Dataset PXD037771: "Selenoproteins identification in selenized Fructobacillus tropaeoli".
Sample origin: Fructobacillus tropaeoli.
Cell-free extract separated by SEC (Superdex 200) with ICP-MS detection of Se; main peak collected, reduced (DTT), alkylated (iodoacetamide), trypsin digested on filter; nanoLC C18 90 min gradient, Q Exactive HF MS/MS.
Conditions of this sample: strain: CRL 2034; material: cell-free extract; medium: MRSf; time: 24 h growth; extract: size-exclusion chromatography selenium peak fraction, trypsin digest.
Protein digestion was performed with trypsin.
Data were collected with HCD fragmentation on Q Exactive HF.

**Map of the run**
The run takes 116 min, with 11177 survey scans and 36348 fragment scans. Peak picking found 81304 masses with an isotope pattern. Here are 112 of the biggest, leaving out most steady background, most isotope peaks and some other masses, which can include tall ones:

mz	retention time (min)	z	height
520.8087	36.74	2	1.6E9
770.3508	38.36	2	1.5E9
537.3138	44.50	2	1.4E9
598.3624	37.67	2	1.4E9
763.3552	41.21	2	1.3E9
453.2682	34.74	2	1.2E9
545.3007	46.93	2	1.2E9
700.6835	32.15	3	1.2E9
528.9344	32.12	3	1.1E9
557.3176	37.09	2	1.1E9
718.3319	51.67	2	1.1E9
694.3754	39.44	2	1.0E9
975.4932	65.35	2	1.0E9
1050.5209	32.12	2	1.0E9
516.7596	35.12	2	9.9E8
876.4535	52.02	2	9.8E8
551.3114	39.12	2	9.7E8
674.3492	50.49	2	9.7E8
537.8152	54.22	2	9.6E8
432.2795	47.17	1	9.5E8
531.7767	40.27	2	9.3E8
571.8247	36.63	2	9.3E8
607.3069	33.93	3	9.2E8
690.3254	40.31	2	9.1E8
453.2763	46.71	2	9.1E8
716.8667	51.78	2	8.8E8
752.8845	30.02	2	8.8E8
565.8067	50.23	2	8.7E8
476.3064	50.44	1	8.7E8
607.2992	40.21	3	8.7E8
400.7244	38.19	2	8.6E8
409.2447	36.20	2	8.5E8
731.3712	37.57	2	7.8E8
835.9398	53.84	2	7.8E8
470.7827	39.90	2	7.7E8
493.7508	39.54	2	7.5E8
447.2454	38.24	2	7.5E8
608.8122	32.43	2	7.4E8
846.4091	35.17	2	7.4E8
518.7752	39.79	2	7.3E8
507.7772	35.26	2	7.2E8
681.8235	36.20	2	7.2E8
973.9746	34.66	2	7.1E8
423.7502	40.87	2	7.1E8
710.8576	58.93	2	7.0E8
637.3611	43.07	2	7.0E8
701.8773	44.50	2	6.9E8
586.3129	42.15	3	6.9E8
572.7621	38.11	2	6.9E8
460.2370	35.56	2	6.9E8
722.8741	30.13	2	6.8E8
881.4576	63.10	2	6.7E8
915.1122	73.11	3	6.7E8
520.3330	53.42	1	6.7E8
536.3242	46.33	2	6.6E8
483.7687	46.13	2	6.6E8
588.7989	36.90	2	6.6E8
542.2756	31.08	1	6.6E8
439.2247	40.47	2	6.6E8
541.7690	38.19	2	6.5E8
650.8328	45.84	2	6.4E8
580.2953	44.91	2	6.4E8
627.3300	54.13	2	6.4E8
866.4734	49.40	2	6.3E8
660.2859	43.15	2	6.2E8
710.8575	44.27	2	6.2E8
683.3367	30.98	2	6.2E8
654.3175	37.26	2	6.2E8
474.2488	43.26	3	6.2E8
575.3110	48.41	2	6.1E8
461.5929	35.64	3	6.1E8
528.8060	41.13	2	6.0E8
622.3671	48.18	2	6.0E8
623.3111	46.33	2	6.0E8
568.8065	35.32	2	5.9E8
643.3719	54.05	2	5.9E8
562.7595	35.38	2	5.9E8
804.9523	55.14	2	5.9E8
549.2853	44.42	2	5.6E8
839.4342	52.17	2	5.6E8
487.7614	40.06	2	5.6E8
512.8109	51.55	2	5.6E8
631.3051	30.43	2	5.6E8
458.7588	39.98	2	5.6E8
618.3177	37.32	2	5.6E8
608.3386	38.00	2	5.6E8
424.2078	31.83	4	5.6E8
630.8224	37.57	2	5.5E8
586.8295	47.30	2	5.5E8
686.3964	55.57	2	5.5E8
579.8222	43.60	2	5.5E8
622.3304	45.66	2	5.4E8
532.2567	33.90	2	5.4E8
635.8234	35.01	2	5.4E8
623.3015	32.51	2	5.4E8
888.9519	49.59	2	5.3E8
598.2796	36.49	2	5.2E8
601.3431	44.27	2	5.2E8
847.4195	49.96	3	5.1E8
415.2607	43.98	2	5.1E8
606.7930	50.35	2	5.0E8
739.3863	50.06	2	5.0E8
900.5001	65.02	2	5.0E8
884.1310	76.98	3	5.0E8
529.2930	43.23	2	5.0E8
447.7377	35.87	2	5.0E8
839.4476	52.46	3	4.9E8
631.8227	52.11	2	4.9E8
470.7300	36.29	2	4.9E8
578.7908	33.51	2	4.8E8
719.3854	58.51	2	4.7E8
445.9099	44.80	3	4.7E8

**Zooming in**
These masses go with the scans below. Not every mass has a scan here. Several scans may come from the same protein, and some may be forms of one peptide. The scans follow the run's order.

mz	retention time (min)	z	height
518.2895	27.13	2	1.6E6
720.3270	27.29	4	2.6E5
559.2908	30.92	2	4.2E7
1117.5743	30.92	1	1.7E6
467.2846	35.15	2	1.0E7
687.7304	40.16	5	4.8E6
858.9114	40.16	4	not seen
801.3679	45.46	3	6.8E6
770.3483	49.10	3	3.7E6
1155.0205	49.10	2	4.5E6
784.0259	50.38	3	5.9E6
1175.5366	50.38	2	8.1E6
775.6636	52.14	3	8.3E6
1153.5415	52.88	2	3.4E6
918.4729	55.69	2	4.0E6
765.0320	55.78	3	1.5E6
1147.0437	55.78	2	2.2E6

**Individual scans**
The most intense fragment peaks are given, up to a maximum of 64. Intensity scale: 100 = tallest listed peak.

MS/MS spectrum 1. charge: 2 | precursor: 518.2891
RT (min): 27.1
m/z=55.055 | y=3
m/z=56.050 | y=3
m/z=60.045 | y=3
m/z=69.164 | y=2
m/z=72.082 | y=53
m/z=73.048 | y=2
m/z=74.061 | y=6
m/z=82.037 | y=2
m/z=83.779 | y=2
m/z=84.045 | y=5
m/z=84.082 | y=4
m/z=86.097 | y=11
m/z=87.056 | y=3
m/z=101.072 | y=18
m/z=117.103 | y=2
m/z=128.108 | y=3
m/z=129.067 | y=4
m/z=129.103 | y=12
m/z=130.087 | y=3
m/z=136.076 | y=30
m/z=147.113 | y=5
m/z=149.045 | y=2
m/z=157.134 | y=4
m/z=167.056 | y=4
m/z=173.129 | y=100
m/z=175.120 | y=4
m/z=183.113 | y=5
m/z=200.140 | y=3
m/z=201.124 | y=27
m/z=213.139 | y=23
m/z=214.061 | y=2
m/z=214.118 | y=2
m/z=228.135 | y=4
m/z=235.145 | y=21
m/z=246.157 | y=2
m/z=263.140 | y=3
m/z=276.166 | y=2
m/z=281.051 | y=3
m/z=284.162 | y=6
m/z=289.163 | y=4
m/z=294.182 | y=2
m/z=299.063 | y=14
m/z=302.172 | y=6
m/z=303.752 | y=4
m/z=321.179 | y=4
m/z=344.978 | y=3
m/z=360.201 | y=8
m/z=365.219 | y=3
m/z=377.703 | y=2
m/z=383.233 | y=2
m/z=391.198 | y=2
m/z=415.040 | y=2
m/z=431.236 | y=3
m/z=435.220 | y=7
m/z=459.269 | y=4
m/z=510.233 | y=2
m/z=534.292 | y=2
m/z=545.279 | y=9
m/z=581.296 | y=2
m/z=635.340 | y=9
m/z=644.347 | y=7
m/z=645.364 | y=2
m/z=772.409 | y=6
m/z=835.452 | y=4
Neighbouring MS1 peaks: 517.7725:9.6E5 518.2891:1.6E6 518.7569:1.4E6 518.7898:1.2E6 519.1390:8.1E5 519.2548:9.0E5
Candidate: TVTVTVNSSK
Reliability: near certain, 99%
Competing matches: none close
From: Contains 28 RHS repeats (RhsA) (R53137_KAKDMLNK_00832, A0ABM9MUM6)
Peak labels: 60.045 imm S | 72.082 imm V | 74.061 a1 | 84.082 imm K-NH3 | 87.056 imm N | 129.103 y1-H2O | 130.087 y1-NH3 | 147.113 y1 | 173.129 a2 | 183.113 b2-H2O | 201.124 b2 | 214.118 internal VN | 284.162 b3-H2O | 302.172 b3 | 321.179 y3 | 383.233 b4-H2O | 435.220 y4 | 534.292 y5 | 635.340 y6 | 835.452 y8
Likely co-fragmented peptide: YVQVNANAR [z=2] - 175.120 y1 | 246.157 y2 | 263.140 b2 | 360.201 y3 | 391.198 b3 | 431.236 y4 | 545.279 y5 | 644.347 y6 | 772.409 y7

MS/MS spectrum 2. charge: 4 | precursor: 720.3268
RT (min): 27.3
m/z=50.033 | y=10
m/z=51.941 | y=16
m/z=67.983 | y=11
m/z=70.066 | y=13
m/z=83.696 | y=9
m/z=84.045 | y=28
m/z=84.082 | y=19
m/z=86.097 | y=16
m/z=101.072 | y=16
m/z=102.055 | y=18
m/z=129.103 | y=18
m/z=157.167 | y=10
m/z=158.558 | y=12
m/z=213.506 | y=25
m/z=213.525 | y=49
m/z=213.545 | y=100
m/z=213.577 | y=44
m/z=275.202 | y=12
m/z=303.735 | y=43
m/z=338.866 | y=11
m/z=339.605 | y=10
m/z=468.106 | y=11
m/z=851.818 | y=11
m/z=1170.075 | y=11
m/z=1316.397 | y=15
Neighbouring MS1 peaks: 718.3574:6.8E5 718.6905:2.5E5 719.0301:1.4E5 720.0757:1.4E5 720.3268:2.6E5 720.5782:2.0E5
Candidate: no reliable match

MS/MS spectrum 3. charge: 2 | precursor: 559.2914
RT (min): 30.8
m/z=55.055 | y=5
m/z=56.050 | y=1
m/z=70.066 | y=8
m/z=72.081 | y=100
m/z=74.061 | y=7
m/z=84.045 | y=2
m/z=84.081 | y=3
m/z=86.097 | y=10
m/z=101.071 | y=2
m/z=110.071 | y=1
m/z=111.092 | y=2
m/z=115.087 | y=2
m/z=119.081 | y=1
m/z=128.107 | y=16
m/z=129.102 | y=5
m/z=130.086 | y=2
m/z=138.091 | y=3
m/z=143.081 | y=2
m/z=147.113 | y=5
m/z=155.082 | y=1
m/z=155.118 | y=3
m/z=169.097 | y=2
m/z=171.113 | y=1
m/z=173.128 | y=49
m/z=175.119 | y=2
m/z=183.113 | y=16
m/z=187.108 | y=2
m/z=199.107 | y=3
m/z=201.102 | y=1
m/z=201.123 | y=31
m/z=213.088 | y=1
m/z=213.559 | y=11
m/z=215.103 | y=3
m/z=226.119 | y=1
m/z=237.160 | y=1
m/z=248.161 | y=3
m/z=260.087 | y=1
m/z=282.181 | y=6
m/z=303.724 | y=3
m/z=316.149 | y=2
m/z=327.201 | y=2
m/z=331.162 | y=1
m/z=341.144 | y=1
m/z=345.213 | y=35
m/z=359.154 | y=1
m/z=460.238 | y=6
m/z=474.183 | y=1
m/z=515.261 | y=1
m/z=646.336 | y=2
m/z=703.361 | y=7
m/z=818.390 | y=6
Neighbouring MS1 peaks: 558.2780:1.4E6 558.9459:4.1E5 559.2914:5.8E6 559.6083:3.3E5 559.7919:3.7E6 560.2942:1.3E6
Candidate: VTVDGSVDPTK
Reliability: near certain, 99%
Competing matches: none close
From: Contains 28 RHS repeats (RhsA) (R53137_KAKDMLNK_00832, A0ABM9MUM6)
Peak labels: 70.066 imm P | 72.081 imm V | 74.061 imm T | 84.081 imm K-NH3 | 129.102 y1-H2O | 130.086 y1-NH3 | 147.113 y1 | 169.097 internal SV-H2O | 171.113 internal PT-CO | 173.128 a2 | 183.113 b2-H2O | 187.108 internal SV | 199.107 internal PT | 201.123 b2 | 213.088 internal DP | 215.103 internal VD | 248.161 y2 | 260.087 internal DGS | 282.181 b3-H2O | 316.149 internal TVD | 327.201 y3-H2O | 345.213 y3 | 359.154 internal VDGS | 460.238 y4 | 646.336 y6 | 703.361 y7 | 818.390 y8

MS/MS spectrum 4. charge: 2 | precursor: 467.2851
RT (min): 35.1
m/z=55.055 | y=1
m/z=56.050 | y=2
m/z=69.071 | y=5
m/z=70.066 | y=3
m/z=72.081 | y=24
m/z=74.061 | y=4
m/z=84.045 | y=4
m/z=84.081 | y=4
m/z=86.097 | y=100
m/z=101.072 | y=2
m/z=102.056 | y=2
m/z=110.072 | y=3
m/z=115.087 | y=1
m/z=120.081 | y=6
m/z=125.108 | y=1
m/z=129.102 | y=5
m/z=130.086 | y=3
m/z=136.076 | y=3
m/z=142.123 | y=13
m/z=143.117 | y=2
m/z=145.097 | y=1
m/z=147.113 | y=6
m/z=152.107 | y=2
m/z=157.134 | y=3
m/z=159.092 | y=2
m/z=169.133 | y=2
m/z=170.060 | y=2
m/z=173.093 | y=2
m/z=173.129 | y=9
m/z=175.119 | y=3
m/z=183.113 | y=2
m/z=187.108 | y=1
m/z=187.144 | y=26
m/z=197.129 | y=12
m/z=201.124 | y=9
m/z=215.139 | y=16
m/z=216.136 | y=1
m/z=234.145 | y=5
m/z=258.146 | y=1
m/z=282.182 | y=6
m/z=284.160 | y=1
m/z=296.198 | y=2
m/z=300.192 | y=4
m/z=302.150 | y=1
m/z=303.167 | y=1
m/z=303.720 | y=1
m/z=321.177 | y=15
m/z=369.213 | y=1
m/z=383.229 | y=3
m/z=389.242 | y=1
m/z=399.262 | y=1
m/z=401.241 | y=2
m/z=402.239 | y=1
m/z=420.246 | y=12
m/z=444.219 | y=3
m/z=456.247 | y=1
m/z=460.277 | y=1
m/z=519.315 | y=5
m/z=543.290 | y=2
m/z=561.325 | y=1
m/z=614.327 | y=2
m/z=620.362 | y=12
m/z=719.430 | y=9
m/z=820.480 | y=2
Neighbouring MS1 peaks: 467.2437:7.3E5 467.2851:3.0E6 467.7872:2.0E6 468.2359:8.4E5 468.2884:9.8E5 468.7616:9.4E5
Candidate: ITVTVVSSK
Reliability: near certain, 99%
Competing matches: none close
From: Contains 28 RHS repeats (RhsA) (R53137_KAKDMLNK_00832, A0ABM9MUM6)
Peak labels: 72.081 imm V | 74.061 imm T | 84.081 imm K-NH3 | 86.097 imm L/I | 129.102 y1-H2O | 130.086 y1-NH3 | 147.113 y1 | 173.129 internal TV-CO | 183.113 internal TV-H2O | 187.108 internal VS | 187.144 a2 | 197.129 b2-H2O | 201.124 internal TV | 215.139 b2 | 216.136 y2-H2O | 234.145 y2 | 282.182 internal VTV-H2O | 296.198 b3-H2O | 300.192 internal VTV | 303.167 y3-H2O | 321.177 y3 | 399.262 internal VTVV | 401.241 internal TVTV | 402.239 y4-H2O | 420.246 y4 | 519.315 y5 | 620.362 y6 | 719.430 y7 | 820.480 y8

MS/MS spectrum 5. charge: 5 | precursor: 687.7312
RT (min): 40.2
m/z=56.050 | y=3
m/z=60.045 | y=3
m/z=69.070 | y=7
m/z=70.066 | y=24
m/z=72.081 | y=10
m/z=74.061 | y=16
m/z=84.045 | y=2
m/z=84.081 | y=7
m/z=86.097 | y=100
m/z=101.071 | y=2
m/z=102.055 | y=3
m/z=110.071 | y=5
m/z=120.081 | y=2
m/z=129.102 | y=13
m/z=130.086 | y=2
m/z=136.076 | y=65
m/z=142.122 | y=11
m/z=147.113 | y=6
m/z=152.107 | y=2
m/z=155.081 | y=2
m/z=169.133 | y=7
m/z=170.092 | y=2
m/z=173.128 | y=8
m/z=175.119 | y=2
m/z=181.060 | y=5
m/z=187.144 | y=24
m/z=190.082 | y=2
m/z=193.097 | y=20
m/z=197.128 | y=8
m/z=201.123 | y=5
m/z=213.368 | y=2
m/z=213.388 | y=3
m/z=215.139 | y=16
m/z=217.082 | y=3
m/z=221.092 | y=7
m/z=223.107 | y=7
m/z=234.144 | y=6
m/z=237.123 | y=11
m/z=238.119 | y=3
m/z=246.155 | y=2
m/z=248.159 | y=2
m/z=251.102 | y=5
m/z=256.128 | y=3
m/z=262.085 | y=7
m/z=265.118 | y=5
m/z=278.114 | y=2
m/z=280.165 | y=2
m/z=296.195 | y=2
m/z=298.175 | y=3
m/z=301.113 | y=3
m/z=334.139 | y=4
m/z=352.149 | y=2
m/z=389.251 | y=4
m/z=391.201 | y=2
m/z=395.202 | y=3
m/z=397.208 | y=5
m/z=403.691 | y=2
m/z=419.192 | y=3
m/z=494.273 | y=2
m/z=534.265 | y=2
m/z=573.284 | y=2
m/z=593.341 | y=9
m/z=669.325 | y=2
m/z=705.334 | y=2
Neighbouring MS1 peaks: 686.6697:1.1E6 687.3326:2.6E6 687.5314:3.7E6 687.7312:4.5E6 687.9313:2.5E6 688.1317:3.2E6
Candidate: ITVTGHVDTTKPGTYPVTYSYTDETGNHYSK with an M+2 precursor
Reliability: toss-up, 60%
Competing matches: none close
From: Contains 28 RHS repeats (RhsA) (R53137_KAKDMLNK_00832, A0ABM9MUM6), if the peptide is right
Peak labels: 60.045 imm S | 70.066 imm P | 72.081 imm V | 74.061 y1++ | 84.045 imm E-H2O | 84.081 imm K-NH3 | 86.097 imm L/I | 102.055 imm E | 110.071 imm H | 129.102 y1-H2O | 130.086 y1-NH3 | 136.076 imm Y | 147.113 y1 | 155.081 internal PG | 173.128 internal TV-CO | 187.144 a2 | 197.128 b2-H2O | 201.123 internal TV | 215.139 b2 | 217.082 internal DT | 223.107 internal YS-CO | 234.144 y2 | 237.123 internal TY-CO | 238.119 internal PGT-H2O | 251.102 internal YS | 256.128 internal PGT | 265.118 internal TY | 280.165 internal PVT-H2O | 296.195 b3-H2O | 298.175 internal PVT | 334.139 internal TYS-H2O | 352.149 internal TYS | 395.202 internal VTGH | 397.208 y3 | 403.691 y7++ | 419.192 internal PGTY | 534.265 y4 | 705.334 y6

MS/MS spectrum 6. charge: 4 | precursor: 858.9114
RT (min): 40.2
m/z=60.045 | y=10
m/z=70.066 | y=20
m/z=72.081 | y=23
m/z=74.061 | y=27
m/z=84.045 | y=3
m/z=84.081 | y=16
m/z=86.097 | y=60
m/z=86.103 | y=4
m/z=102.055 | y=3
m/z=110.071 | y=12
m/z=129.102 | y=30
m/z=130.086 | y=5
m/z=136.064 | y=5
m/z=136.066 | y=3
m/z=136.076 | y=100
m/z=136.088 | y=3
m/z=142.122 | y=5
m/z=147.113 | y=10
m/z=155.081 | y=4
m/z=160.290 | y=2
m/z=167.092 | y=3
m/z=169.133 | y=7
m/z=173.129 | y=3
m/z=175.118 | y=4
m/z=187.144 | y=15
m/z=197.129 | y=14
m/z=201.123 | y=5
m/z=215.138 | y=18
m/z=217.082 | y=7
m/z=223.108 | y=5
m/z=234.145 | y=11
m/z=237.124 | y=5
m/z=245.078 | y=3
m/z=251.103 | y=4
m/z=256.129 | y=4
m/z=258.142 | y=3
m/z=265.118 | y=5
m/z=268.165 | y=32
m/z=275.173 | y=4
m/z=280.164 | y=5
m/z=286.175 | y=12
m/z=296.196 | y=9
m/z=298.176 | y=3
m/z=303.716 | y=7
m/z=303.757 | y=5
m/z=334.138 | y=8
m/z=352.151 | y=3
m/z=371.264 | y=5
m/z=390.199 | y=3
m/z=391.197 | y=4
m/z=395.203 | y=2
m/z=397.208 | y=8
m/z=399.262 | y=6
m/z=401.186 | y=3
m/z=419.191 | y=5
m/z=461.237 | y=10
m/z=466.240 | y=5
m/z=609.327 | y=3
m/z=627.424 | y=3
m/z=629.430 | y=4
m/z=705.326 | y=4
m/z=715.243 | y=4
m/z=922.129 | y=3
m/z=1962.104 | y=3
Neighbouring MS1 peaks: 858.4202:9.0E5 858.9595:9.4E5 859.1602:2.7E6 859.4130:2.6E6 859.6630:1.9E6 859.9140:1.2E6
Candidate: ITVTGHVDTTKPGTYPVTYSYTDETGNHYSK
Reliability: toss-up, 60%
Competing matches: none close
From: Contains 28 RHS repeats (RhsA) (R53137_KAKDMLNK_00832, A0ABM9MUM6), if the peptide is right
Peak labels: 60.045 imm S | 70.066 imm P | 72.081 imm V | 74.061 y1++ | 84.045 imm E-H2O | 84.081 imm K-NH3 | 86.097 imm L/I | 102.055 imm E | 110.071 imm H | 129.102 y1-H2O | 130.086 y1-NH3 | 136.076 imm Y | 147.113 y1 | 155.081 internal PG | 173.129 internal TV-CO | 187.144 a2 | 197.129 b2-H2O | 201.123 internal TV | 215.138 b2 | 217.082 internal DT | 223.108 internal YS-CO | 234.145 y2 | 237.124 internal TY-CO | 245.078 internal DE | 251.103 internal YS | 256.129 internal PGT | 258.142 internal VTG | 265.118 internal TY | 280.164 internal PVT-H2O | 296.196 b3-H2O | 298.176 internal PVT | 334.138 internal TYS-H2O | 352.151 internal TYS | 395.203 internal VTGH | 397.208 y3 | 419.191 internal PGTY | 461.237 internal TYPV | 705.326 y6

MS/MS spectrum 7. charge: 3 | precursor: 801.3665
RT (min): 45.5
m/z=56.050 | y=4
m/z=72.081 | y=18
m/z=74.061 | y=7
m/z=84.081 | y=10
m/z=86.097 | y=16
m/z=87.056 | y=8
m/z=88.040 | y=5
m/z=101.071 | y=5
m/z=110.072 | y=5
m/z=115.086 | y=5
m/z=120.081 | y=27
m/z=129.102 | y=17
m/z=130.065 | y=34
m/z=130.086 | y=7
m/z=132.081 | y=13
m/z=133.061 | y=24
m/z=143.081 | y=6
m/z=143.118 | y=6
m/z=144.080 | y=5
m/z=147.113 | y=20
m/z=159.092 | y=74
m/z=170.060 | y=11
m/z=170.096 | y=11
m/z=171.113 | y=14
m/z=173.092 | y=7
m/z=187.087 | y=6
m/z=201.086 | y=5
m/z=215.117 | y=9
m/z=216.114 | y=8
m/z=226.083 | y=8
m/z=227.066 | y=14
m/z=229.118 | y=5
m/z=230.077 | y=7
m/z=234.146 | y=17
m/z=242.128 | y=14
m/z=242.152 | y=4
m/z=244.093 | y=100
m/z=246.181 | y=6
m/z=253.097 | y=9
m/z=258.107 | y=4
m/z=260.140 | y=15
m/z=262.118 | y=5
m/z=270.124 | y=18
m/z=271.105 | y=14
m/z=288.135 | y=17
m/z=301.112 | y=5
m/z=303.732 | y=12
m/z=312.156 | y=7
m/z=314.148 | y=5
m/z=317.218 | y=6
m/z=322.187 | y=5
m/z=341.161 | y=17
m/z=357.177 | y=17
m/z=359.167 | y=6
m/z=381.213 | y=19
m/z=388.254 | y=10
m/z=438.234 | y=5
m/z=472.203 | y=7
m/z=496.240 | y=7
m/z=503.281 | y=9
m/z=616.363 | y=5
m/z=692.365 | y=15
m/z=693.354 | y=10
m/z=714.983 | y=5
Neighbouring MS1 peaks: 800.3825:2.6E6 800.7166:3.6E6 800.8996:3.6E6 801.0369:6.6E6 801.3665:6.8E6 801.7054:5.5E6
Candidate: WTAADNFTSATDEN[Deamidated]GKPVDFSK
Reliability: likely, 65%
Competing matches: WTAADN[Deamidated]FTSATDENGKPVDFSK (long shot, 20%)
From: Contains 28 RHS repeats (RhsA) (R53137_KAKDMLNK_00832, A0ABM9MUM6)
Peak labels, assuming the first: 72.081 imm V | 74.061 y1++ | 84.081 imm K-NH3 | 87.056 imm N | 88.040 imm D | 120.081 imm F | 129.102 y1-H2O | 130.086 y1-NH3 | 147.113 y1 | 159.092 imm W | 234.146 y2 | 258.107 internal AAD | 260.140 a2 | 270.124 b2-H2O | 288.135 b2 | 301.112 internal ADN | 312.156 internal PVD | 341.161 b3-H2O | 359.167 b3 | 381.213 y3 | 496.240 y4 | 692.365 y6

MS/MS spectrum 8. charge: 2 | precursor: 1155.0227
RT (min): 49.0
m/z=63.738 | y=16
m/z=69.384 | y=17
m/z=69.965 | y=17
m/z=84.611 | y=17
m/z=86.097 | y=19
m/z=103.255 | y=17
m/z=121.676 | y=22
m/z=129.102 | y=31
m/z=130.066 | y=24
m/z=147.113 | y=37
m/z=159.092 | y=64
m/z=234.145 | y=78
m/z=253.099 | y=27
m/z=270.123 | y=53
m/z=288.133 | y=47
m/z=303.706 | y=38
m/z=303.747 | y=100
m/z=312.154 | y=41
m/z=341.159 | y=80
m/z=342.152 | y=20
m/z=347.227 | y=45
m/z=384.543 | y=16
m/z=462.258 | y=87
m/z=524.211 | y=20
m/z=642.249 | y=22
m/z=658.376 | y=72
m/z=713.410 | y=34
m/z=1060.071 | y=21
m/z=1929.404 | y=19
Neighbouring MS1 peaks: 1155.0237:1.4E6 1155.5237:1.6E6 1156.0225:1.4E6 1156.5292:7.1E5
Candidate: WTAADNFSGATDENGNPVDLSK
Reliability: very likely, 90%
Competing matches: none close
From: Contains 28 RHS repeats (RhsA) (R53137_KAKDMLNK_00832, A0ABM9MUM6)
Peak labels: 86.097 imm L/I | 129.102 y1-H2O | 147.113 y1 | 159.092 imm W | 234.145 y2 | 270.123 b2-H2O | 288.133 b2 | 312.154 internal PVD | 341.159 b3-H2O | 347.227 y3 | 462.258 y4 | 642.249 b6-NH3 | 658.376 y6

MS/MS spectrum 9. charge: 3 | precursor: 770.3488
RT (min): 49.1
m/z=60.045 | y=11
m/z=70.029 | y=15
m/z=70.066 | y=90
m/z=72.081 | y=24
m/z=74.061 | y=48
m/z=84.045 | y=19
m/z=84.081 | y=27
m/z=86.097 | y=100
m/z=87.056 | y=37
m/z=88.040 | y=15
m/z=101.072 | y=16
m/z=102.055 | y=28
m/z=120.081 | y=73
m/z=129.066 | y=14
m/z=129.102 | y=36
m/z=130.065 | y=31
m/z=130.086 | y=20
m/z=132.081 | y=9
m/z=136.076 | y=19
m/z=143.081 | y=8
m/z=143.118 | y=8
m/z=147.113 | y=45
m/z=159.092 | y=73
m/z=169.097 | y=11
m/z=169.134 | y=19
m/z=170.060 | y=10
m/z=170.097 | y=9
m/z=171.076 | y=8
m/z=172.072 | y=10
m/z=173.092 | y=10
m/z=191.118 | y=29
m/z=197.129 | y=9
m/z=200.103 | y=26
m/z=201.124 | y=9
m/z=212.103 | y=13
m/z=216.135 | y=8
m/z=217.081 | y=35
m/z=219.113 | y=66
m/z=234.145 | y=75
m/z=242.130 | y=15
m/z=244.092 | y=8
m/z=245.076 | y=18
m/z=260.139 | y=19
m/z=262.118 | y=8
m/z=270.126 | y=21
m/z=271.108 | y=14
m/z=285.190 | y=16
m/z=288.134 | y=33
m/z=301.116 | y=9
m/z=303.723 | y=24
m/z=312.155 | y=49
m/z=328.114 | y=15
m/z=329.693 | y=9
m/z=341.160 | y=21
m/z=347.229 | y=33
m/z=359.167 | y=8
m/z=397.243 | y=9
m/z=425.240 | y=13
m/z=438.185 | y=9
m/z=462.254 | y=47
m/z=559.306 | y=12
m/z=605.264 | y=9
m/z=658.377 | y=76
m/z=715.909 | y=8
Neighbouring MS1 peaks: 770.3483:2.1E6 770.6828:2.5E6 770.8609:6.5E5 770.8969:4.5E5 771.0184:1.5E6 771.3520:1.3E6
Same neutral mass as scan 8, in a different charge state and at about the same time. Recurring here: scan 8's b2, y1, y2, y3, y4 and y6.
Candidate: WTAADNFSGATDENGNPVDLSK
Reliability: very likely, 90%
Competing matches: none close
From: Contains 28 RHS repeats (RhsA) (R53137_KAKDMLNK_00832, A0ABM9MUM6)
Peak labels: 60.045 imm S | 70.066 imm P | 72.081 imm V | 74.061 y1++ | 84.045 imm E-H2O | 84.081 imm K-NH3 | 86.097 imm L/I | 87.056 imm N | 88.040 imm D | 101.072 internal GA-CO | 102.055 imm E | 120.081 imm F | 129.066 internal GA | 129.102 y1-H2O | 130.086 y1-NH3 | 143.081 internal AA | 147.113 y1 | 159.092 imm W | 169.134 internal PV-CO | 172.072 internal NG | 173.092 internal TA | 197.129 internal PV | 201.124 internal LS | 212.103 internal NP | 216.135 y2-H2O | 217.081 internal TD | 234.145 y2 | 244.092 internal EN | 245.076 internal DE | 260.139 a2 | 262.118 internal NF | 270.126 b2-H2O | 288.134 b2 | 301.116 internal ADN | 312.155 internal PVD | 329.693 y6++ | 341.160 b3-H2O | 347.229 y3 | 425.240 internal PVDL | 462.254 y4 | 658.377 y6

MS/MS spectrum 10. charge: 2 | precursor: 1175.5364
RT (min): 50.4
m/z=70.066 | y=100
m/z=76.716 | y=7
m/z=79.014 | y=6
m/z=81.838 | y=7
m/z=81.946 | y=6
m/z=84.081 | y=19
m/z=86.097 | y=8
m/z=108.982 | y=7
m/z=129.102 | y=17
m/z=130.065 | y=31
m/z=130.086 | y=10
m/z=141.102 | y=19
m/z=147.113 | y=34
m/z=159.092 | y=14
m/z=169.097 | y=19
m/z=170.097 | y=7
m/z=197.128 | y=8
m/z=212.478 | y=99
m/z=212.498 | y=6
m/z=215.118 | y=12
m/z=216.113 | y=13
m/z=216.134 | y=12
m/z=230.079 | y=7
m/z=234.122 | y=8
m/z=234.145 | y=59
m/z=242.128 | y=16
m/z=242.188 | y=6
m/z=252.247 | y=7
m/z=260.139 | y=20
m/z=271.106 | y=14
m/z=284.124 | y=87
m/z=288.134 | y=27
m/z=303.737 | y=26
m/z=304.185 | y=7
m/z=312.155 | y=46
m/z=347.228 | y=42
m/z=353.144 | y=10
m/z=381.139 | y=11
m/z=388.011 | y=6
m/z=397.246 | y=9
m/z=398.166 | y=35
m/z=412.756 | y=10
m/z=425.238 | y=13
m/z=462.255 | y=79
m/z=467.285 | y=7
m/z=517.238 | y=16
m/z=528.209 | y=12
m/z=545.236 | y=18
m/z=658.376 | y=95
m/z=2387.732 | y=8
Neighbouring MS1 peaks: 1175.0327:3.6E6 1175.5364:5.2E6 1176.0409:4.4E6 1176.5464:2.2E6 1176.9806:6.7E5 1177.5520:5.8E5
Candidate: WTPADNFSGATDENGQPVDLSK with an M+1 precursor
Reliability: very likely, 85%
Competing matches: none close
From: Contains 28 RHS repeats (RhsA) (R53137_KAKDMLNK_00832, A0ABM9MUM6)
Peak labels: 70.066 imm P | 84.081 imm K-NH3 | 86.097 imm L/I | 129.102 y1-H2O | 130.086 y1-NH3 | 141.102 internal PA-CO | 147.113 y1 | 159.092 imm W | 169.097 internal PA | 197.128 internal PV | 216.134 y2-H2O | 230.079 internal DN | 234.145 y2 | 260.139 a2 | 284.124 internal PAD | 288.134 b2 | 312.155 internal PVD | 347.228 y3 | 398.166 internal PADN | 425.238 internal PVDL | 462.255 y4 | 545.236 internal PADNF | 658.376 y6

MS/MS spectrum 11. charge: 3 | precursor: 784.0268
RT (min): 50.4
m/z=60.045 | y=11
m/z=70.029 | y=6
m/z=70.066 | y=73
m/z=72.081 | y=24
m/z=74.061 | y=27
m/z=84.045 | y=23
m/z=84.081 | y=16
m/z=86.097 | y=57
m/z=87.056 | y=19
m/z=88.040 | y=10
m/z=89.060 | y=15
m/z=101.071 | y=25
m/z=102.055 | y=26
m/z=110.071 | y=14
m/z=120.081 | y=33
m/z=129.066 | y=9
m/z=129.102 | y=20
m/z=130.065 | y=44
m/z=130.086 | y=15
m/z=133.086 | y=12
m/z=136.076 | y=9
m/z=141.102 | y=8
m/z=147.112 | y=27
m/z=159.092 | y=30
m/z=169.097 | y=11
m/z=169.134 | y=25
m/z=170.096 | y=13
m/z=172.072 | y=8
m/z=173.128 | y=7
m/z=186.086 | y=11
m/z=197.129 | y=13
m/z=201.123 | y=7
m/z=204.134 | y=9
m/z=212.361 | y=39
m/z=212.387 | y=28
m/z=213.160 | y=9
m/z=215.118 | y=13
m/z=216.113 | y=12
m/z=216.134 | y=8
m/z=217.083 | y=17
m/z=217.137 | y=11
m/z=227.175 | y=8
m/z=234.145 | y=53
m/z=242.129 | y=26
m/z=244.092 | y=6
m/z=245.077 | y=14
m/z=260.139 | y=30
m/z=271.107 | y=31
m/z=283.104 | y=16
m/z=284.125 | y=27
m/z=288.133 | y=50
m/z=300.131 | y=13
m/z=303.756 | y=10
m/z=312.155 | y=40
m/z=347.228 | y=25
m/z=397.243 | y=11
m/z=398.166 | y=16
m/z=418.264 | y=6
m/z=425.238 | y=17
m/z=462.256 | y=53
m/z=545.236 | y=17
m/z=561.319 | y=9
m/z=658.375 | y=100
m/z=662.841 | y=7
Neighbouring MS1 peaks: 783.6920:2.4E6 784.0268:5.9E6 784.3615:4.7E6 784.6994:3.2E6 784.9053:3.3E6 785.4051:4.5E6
Candidate: WTPADNFSGATDENGQPVDLSK with an M+1 precursor
Reliability: very likely, 85%
Competing matches: none close
From: Contains 28 RHS repeats (RhsA) (R53137_KAKDMLNK_00832, A0ABM9MUM6)
Peak labels: 60.045 imm S | 70.066 imm P | 72.081 imm V | 74.061 y1++ | 84.045 imm E-H2O | 84.081 imm K-NH3 | 86.097 imm L/I | 87.056 imm N | 88.040 imm D | 101.071 imm Q | 102.055 imm E | 120.081 imm F | 129.066 internal GA | 129.102 y1-H2O | 130.086 y1-NH3 | 141.102 internal PA-CO | 147.112 y1 | 159.092 imm W | 169.097 internal PA | 169.134 internal PV-CO | 172.072 internal NG | 173.128 internal LS-CO | 186.086 internal GQ | 197.129 internal PV | 201.123 internal LS | 216.134 y2-H2O | 217.083 internal TD | 234.145 y2 | 244.092 internal EN | 245.077 internal DE | 260.139 a2 | 284.125 internal PAD | 288.133 b2 | 300.131 internal NGQ | 312.155 internal PVD | 347.228 y3 | 398.166 internal PADN | 425.238 internal PVDL | 462.256 y4 | 545.236 internal PADNF | 561.319 y5 | 658.375 y6

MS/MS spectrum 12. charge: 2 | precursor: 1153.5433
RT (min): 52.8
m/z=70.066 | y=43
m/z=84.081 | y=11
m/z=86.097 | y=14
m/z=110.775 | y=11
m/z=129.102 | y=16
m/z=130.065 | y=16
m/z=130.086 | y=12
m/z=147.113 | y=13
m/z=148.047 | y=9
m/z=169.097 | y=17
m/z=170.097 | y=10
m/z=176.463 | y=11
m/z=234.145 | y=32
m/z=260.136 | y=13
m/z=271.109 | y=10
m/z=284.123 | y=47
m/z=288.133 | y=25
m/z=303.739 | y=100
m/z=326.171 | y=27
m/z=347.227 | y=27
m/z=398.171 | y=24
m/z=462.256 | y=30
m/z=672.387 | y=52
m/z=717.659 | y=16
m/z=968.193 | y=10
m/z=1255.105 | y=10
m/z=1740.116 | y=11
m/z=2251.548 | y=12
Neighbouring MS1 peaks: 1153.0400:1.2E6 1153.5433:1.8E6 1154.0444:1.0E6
Candidate: WTPADNFSGATDANGQPIDLSK with an M+1 precursor
Reliability: very likely, 90%
Competing matches: none close
From: Contains 28 RHS repeats (RhsA) (R53137_KAKDMLNK_00832, A0ABM9MUM6)
Peak labels: 70.066 imm P | 84.081 imm K-NH3 | 86.097 imm L/I | 129.102 y1-H2O | 130.086 y1-NH3 | 147.113 y1 | 169.097 internal PA | 234.145 y2 | 260.136 a2 | 284.123 internal PAD | 288.133 b2 | 326.171 internal PID | 347.227 y3 | 462.256 y4 | 672.387 y6

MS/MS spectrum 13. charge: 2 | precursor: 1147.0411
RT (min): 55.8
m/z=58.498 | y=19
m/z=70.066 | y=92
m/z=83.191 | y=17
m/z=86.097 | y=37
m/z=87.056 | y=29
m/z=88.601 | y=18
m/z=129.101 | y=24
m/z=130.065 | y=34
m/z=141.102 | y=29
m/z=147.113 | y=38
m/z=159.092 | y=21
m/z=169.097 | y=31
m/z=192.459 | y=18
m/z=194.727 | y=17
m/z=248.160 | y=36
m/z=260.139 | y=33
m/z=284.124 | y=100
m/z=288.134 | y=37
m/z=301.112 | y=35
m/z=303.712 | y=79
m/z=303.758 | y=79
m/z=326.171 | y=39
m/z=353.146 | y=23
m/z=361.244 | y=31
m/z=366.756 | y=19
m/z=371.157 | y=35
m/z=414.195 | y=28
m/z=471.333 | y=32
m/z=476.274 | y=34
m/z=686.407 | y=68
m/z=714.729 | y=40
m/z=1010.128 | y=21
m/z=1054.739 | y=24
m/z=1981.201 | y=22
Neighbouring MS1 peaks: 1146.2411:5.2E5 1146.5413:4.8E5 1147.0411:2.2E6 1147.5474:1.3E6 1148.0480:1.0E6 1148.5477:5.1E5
Candidate: WTPADSFSGATDANGQPIDLTK with an M+1 precursor
Reliability: likely, 75%
Competing matches: WTPADSFSGATDAN[Deamidated]GQPIDLTK (long shot, 15%)
From: Contains 28 RHS repeats (RhsA) (R53137_KAKDMLNK_00832, A0ABM9MUM6)
Peak labels, assuming the first: 70.066 imm P | 86.097 imm L/I | 87.056 imm N | 129.101 y1-H2O | 147.113 y1 | 159.092 imm W | 248.160 y2 | 260.139 a2 | 284.124 internal PAD | 288.134 b2 | 301.112 internal DAN | 326.171 internal PID | 361.244 y3 | 371.157 internal PADS | 476.274 y4 | 686.407 y6

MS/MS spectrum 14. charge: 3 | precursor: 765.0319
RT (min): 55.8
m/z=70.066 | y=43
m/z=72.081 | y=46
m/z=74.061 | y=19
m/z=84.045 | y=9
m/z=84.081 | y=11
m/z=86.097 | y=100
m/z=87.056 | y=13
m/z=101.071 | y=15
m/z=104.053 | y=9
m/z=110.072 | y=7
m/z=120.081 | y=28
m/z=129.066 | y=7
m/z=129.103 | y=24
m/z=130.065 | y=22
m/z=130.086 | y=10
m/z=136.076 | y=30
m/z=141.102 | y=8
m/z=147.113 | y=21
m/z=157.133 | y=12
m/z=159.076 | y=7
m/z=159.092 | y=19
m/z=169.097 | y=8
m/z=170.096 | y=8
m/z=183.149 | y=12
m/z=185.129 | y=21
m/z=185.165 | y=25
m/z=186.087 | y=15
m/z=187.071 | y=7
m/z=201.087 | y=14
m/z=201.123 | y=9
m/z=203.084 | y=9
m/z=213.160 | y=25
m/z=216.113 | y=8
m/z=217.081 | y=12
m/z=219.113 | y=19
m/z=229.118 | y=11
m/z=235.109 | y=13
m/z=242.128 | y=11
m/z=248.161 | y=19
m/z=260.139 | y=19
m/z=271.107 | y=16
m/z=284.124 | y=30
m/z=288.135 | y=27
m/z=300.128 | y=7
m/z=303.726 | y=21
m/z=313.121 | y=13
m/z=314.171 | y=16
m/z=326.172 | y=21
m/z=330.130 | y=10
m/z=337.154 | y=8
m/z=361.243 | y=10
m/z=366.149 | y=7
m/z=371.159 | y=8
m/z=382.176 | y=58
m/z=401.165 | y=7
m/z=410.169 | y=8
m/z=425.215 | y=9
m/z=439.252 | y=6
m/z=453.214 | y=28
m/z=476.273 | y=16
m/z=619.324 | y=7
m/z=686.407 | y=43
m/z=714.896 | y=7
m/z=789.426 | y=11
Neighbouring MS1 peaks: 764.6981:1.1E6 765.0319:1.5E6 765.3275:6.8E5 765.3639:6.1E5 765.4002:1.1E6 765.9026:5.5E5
Candidate: WTPADSFSGATDANGQPIDLTK with an M+1 precursor
Reliability: very likely, 85%
Competing matches: none close
From: Contains 28 RHS repeats (RhsA) (R53137_KAKDMLNK_00832, A0ABM9MUM6)
Peak labels: 70.066 imm P | 74.061 y1++ | 84.045 imm Q-NH3 | 84.081 imm K-NH3 | 86.097 imm L/I | 87.056 imm N | 101.071 imm Q | 120.081 imm F | 129.103 y1-H2O | 130.086 y1-NH3 | 147.113 y1 | 159.092 imm W | 248.161 y2 | 260.139 a2 | 284.124 internal PAD | 288.135 b2 | 300.128 internal NGQ | 326.172 internal PID | 361.243 y3 | 371.159 internal PADS | 439.252 internal PIDL | 476.273 y4 | 686.407 y6

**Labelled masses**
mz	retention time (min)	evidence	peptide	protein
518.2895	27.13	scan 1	TVTVTVNSSK	Contains 28 RHS repeats (RhsA) (A0ABM9MUM6)
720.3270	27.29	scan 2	not assigned	-
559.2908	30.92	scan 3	VTVDGSVDPTK	Contains 28 RHS repeats (RhsA) (A0ABM9MUM6)
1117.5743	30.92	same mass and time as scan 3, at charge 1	VTVDGSVDPTK	Contains 28 RHS repeats (RhsA) (A0ABM9MUM6)
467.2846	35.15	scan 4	ITVTVVSSK	Contains 28 RHS repeats (RhsA) (A0ABM9MUM6)
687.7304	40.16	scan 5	ITVTGHVDTTKPGTYPVTYSYTDETGNHYSK with an M+2 precursor (uncertain)	Contains 28 RHS repeats (RhsA) (A0ABM9MUM6), if the peptide is right
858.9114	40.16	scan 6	ITVTGHVDTTKPGTYPVTYSYTDETGNHYSK (uncertain)	Contains 28 RHS repeats (RhsA) (A0ABM9MUM6), if the peptide is right
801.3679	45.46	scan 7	WTAADNFTSATDEN[Deamidated]GKPVDFSK (uncertain)	Contains 28 RHS repeats (RhsA) (A0ABM9MUM6)
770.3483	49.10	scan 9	WTAADNFSGATDENGNPVDLSK	Contains 28 RHS repeats (RhsA) (A0ABM9MUM6)
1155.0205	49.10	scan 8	WTAADNFSGATDENGNPVDLSK	Contains 28 RHS repeats (RhsA) (A0ABM9MUM6)
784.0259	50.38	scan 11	WTPADNFSGATDENGQPVDLSK with an M+1 precursor	Contains 28 RHS repeats (RhsA) (A0ABM9MUM6)
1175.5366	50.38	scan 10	WTPADNFSGATDENGQPVDLSK with an M+1 precursor	Contains 28 RHS repeats (RhsA) (A0ABM9MUM6)
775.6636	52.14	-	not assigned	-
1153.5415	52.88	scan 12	WTPADNFSGATDANGQPIDLSK with an M+1 precursor	Contains 28 RHS repeats (RhsA) (A0ABM9MUM6)
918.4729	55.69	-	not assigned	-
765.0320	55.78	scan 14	WTPADSFSGATDANGQPIDLTK with an M+1 precursor	Contains 28 RHS repeats (RhsA) (A0ABM9MUM6)
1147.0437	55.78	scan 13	WTPADSFSGATDANGQPIDLTK with an M+1 precursor (uncertain)	Contains 28 RHS repeats (RhsA) (A0ABM9MUM6)

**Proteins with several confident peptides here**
- Scans 1, 3, 4, 7, 8, 9, 10, 11, 12, 13 and 14: 8 peptides of Contains 28 RHS repeats (RhsA) (R53137_KAKDMLNK_00832, A0ABM9MUM6). These scans cover residues 1565-1575, 1623-1644, 1783-1804, 1837-1845, 1863-1884, 1916-1925, 1943-1964 and 2103-2124 of its 2369 residues. Scans 5 and 6 may belong here too.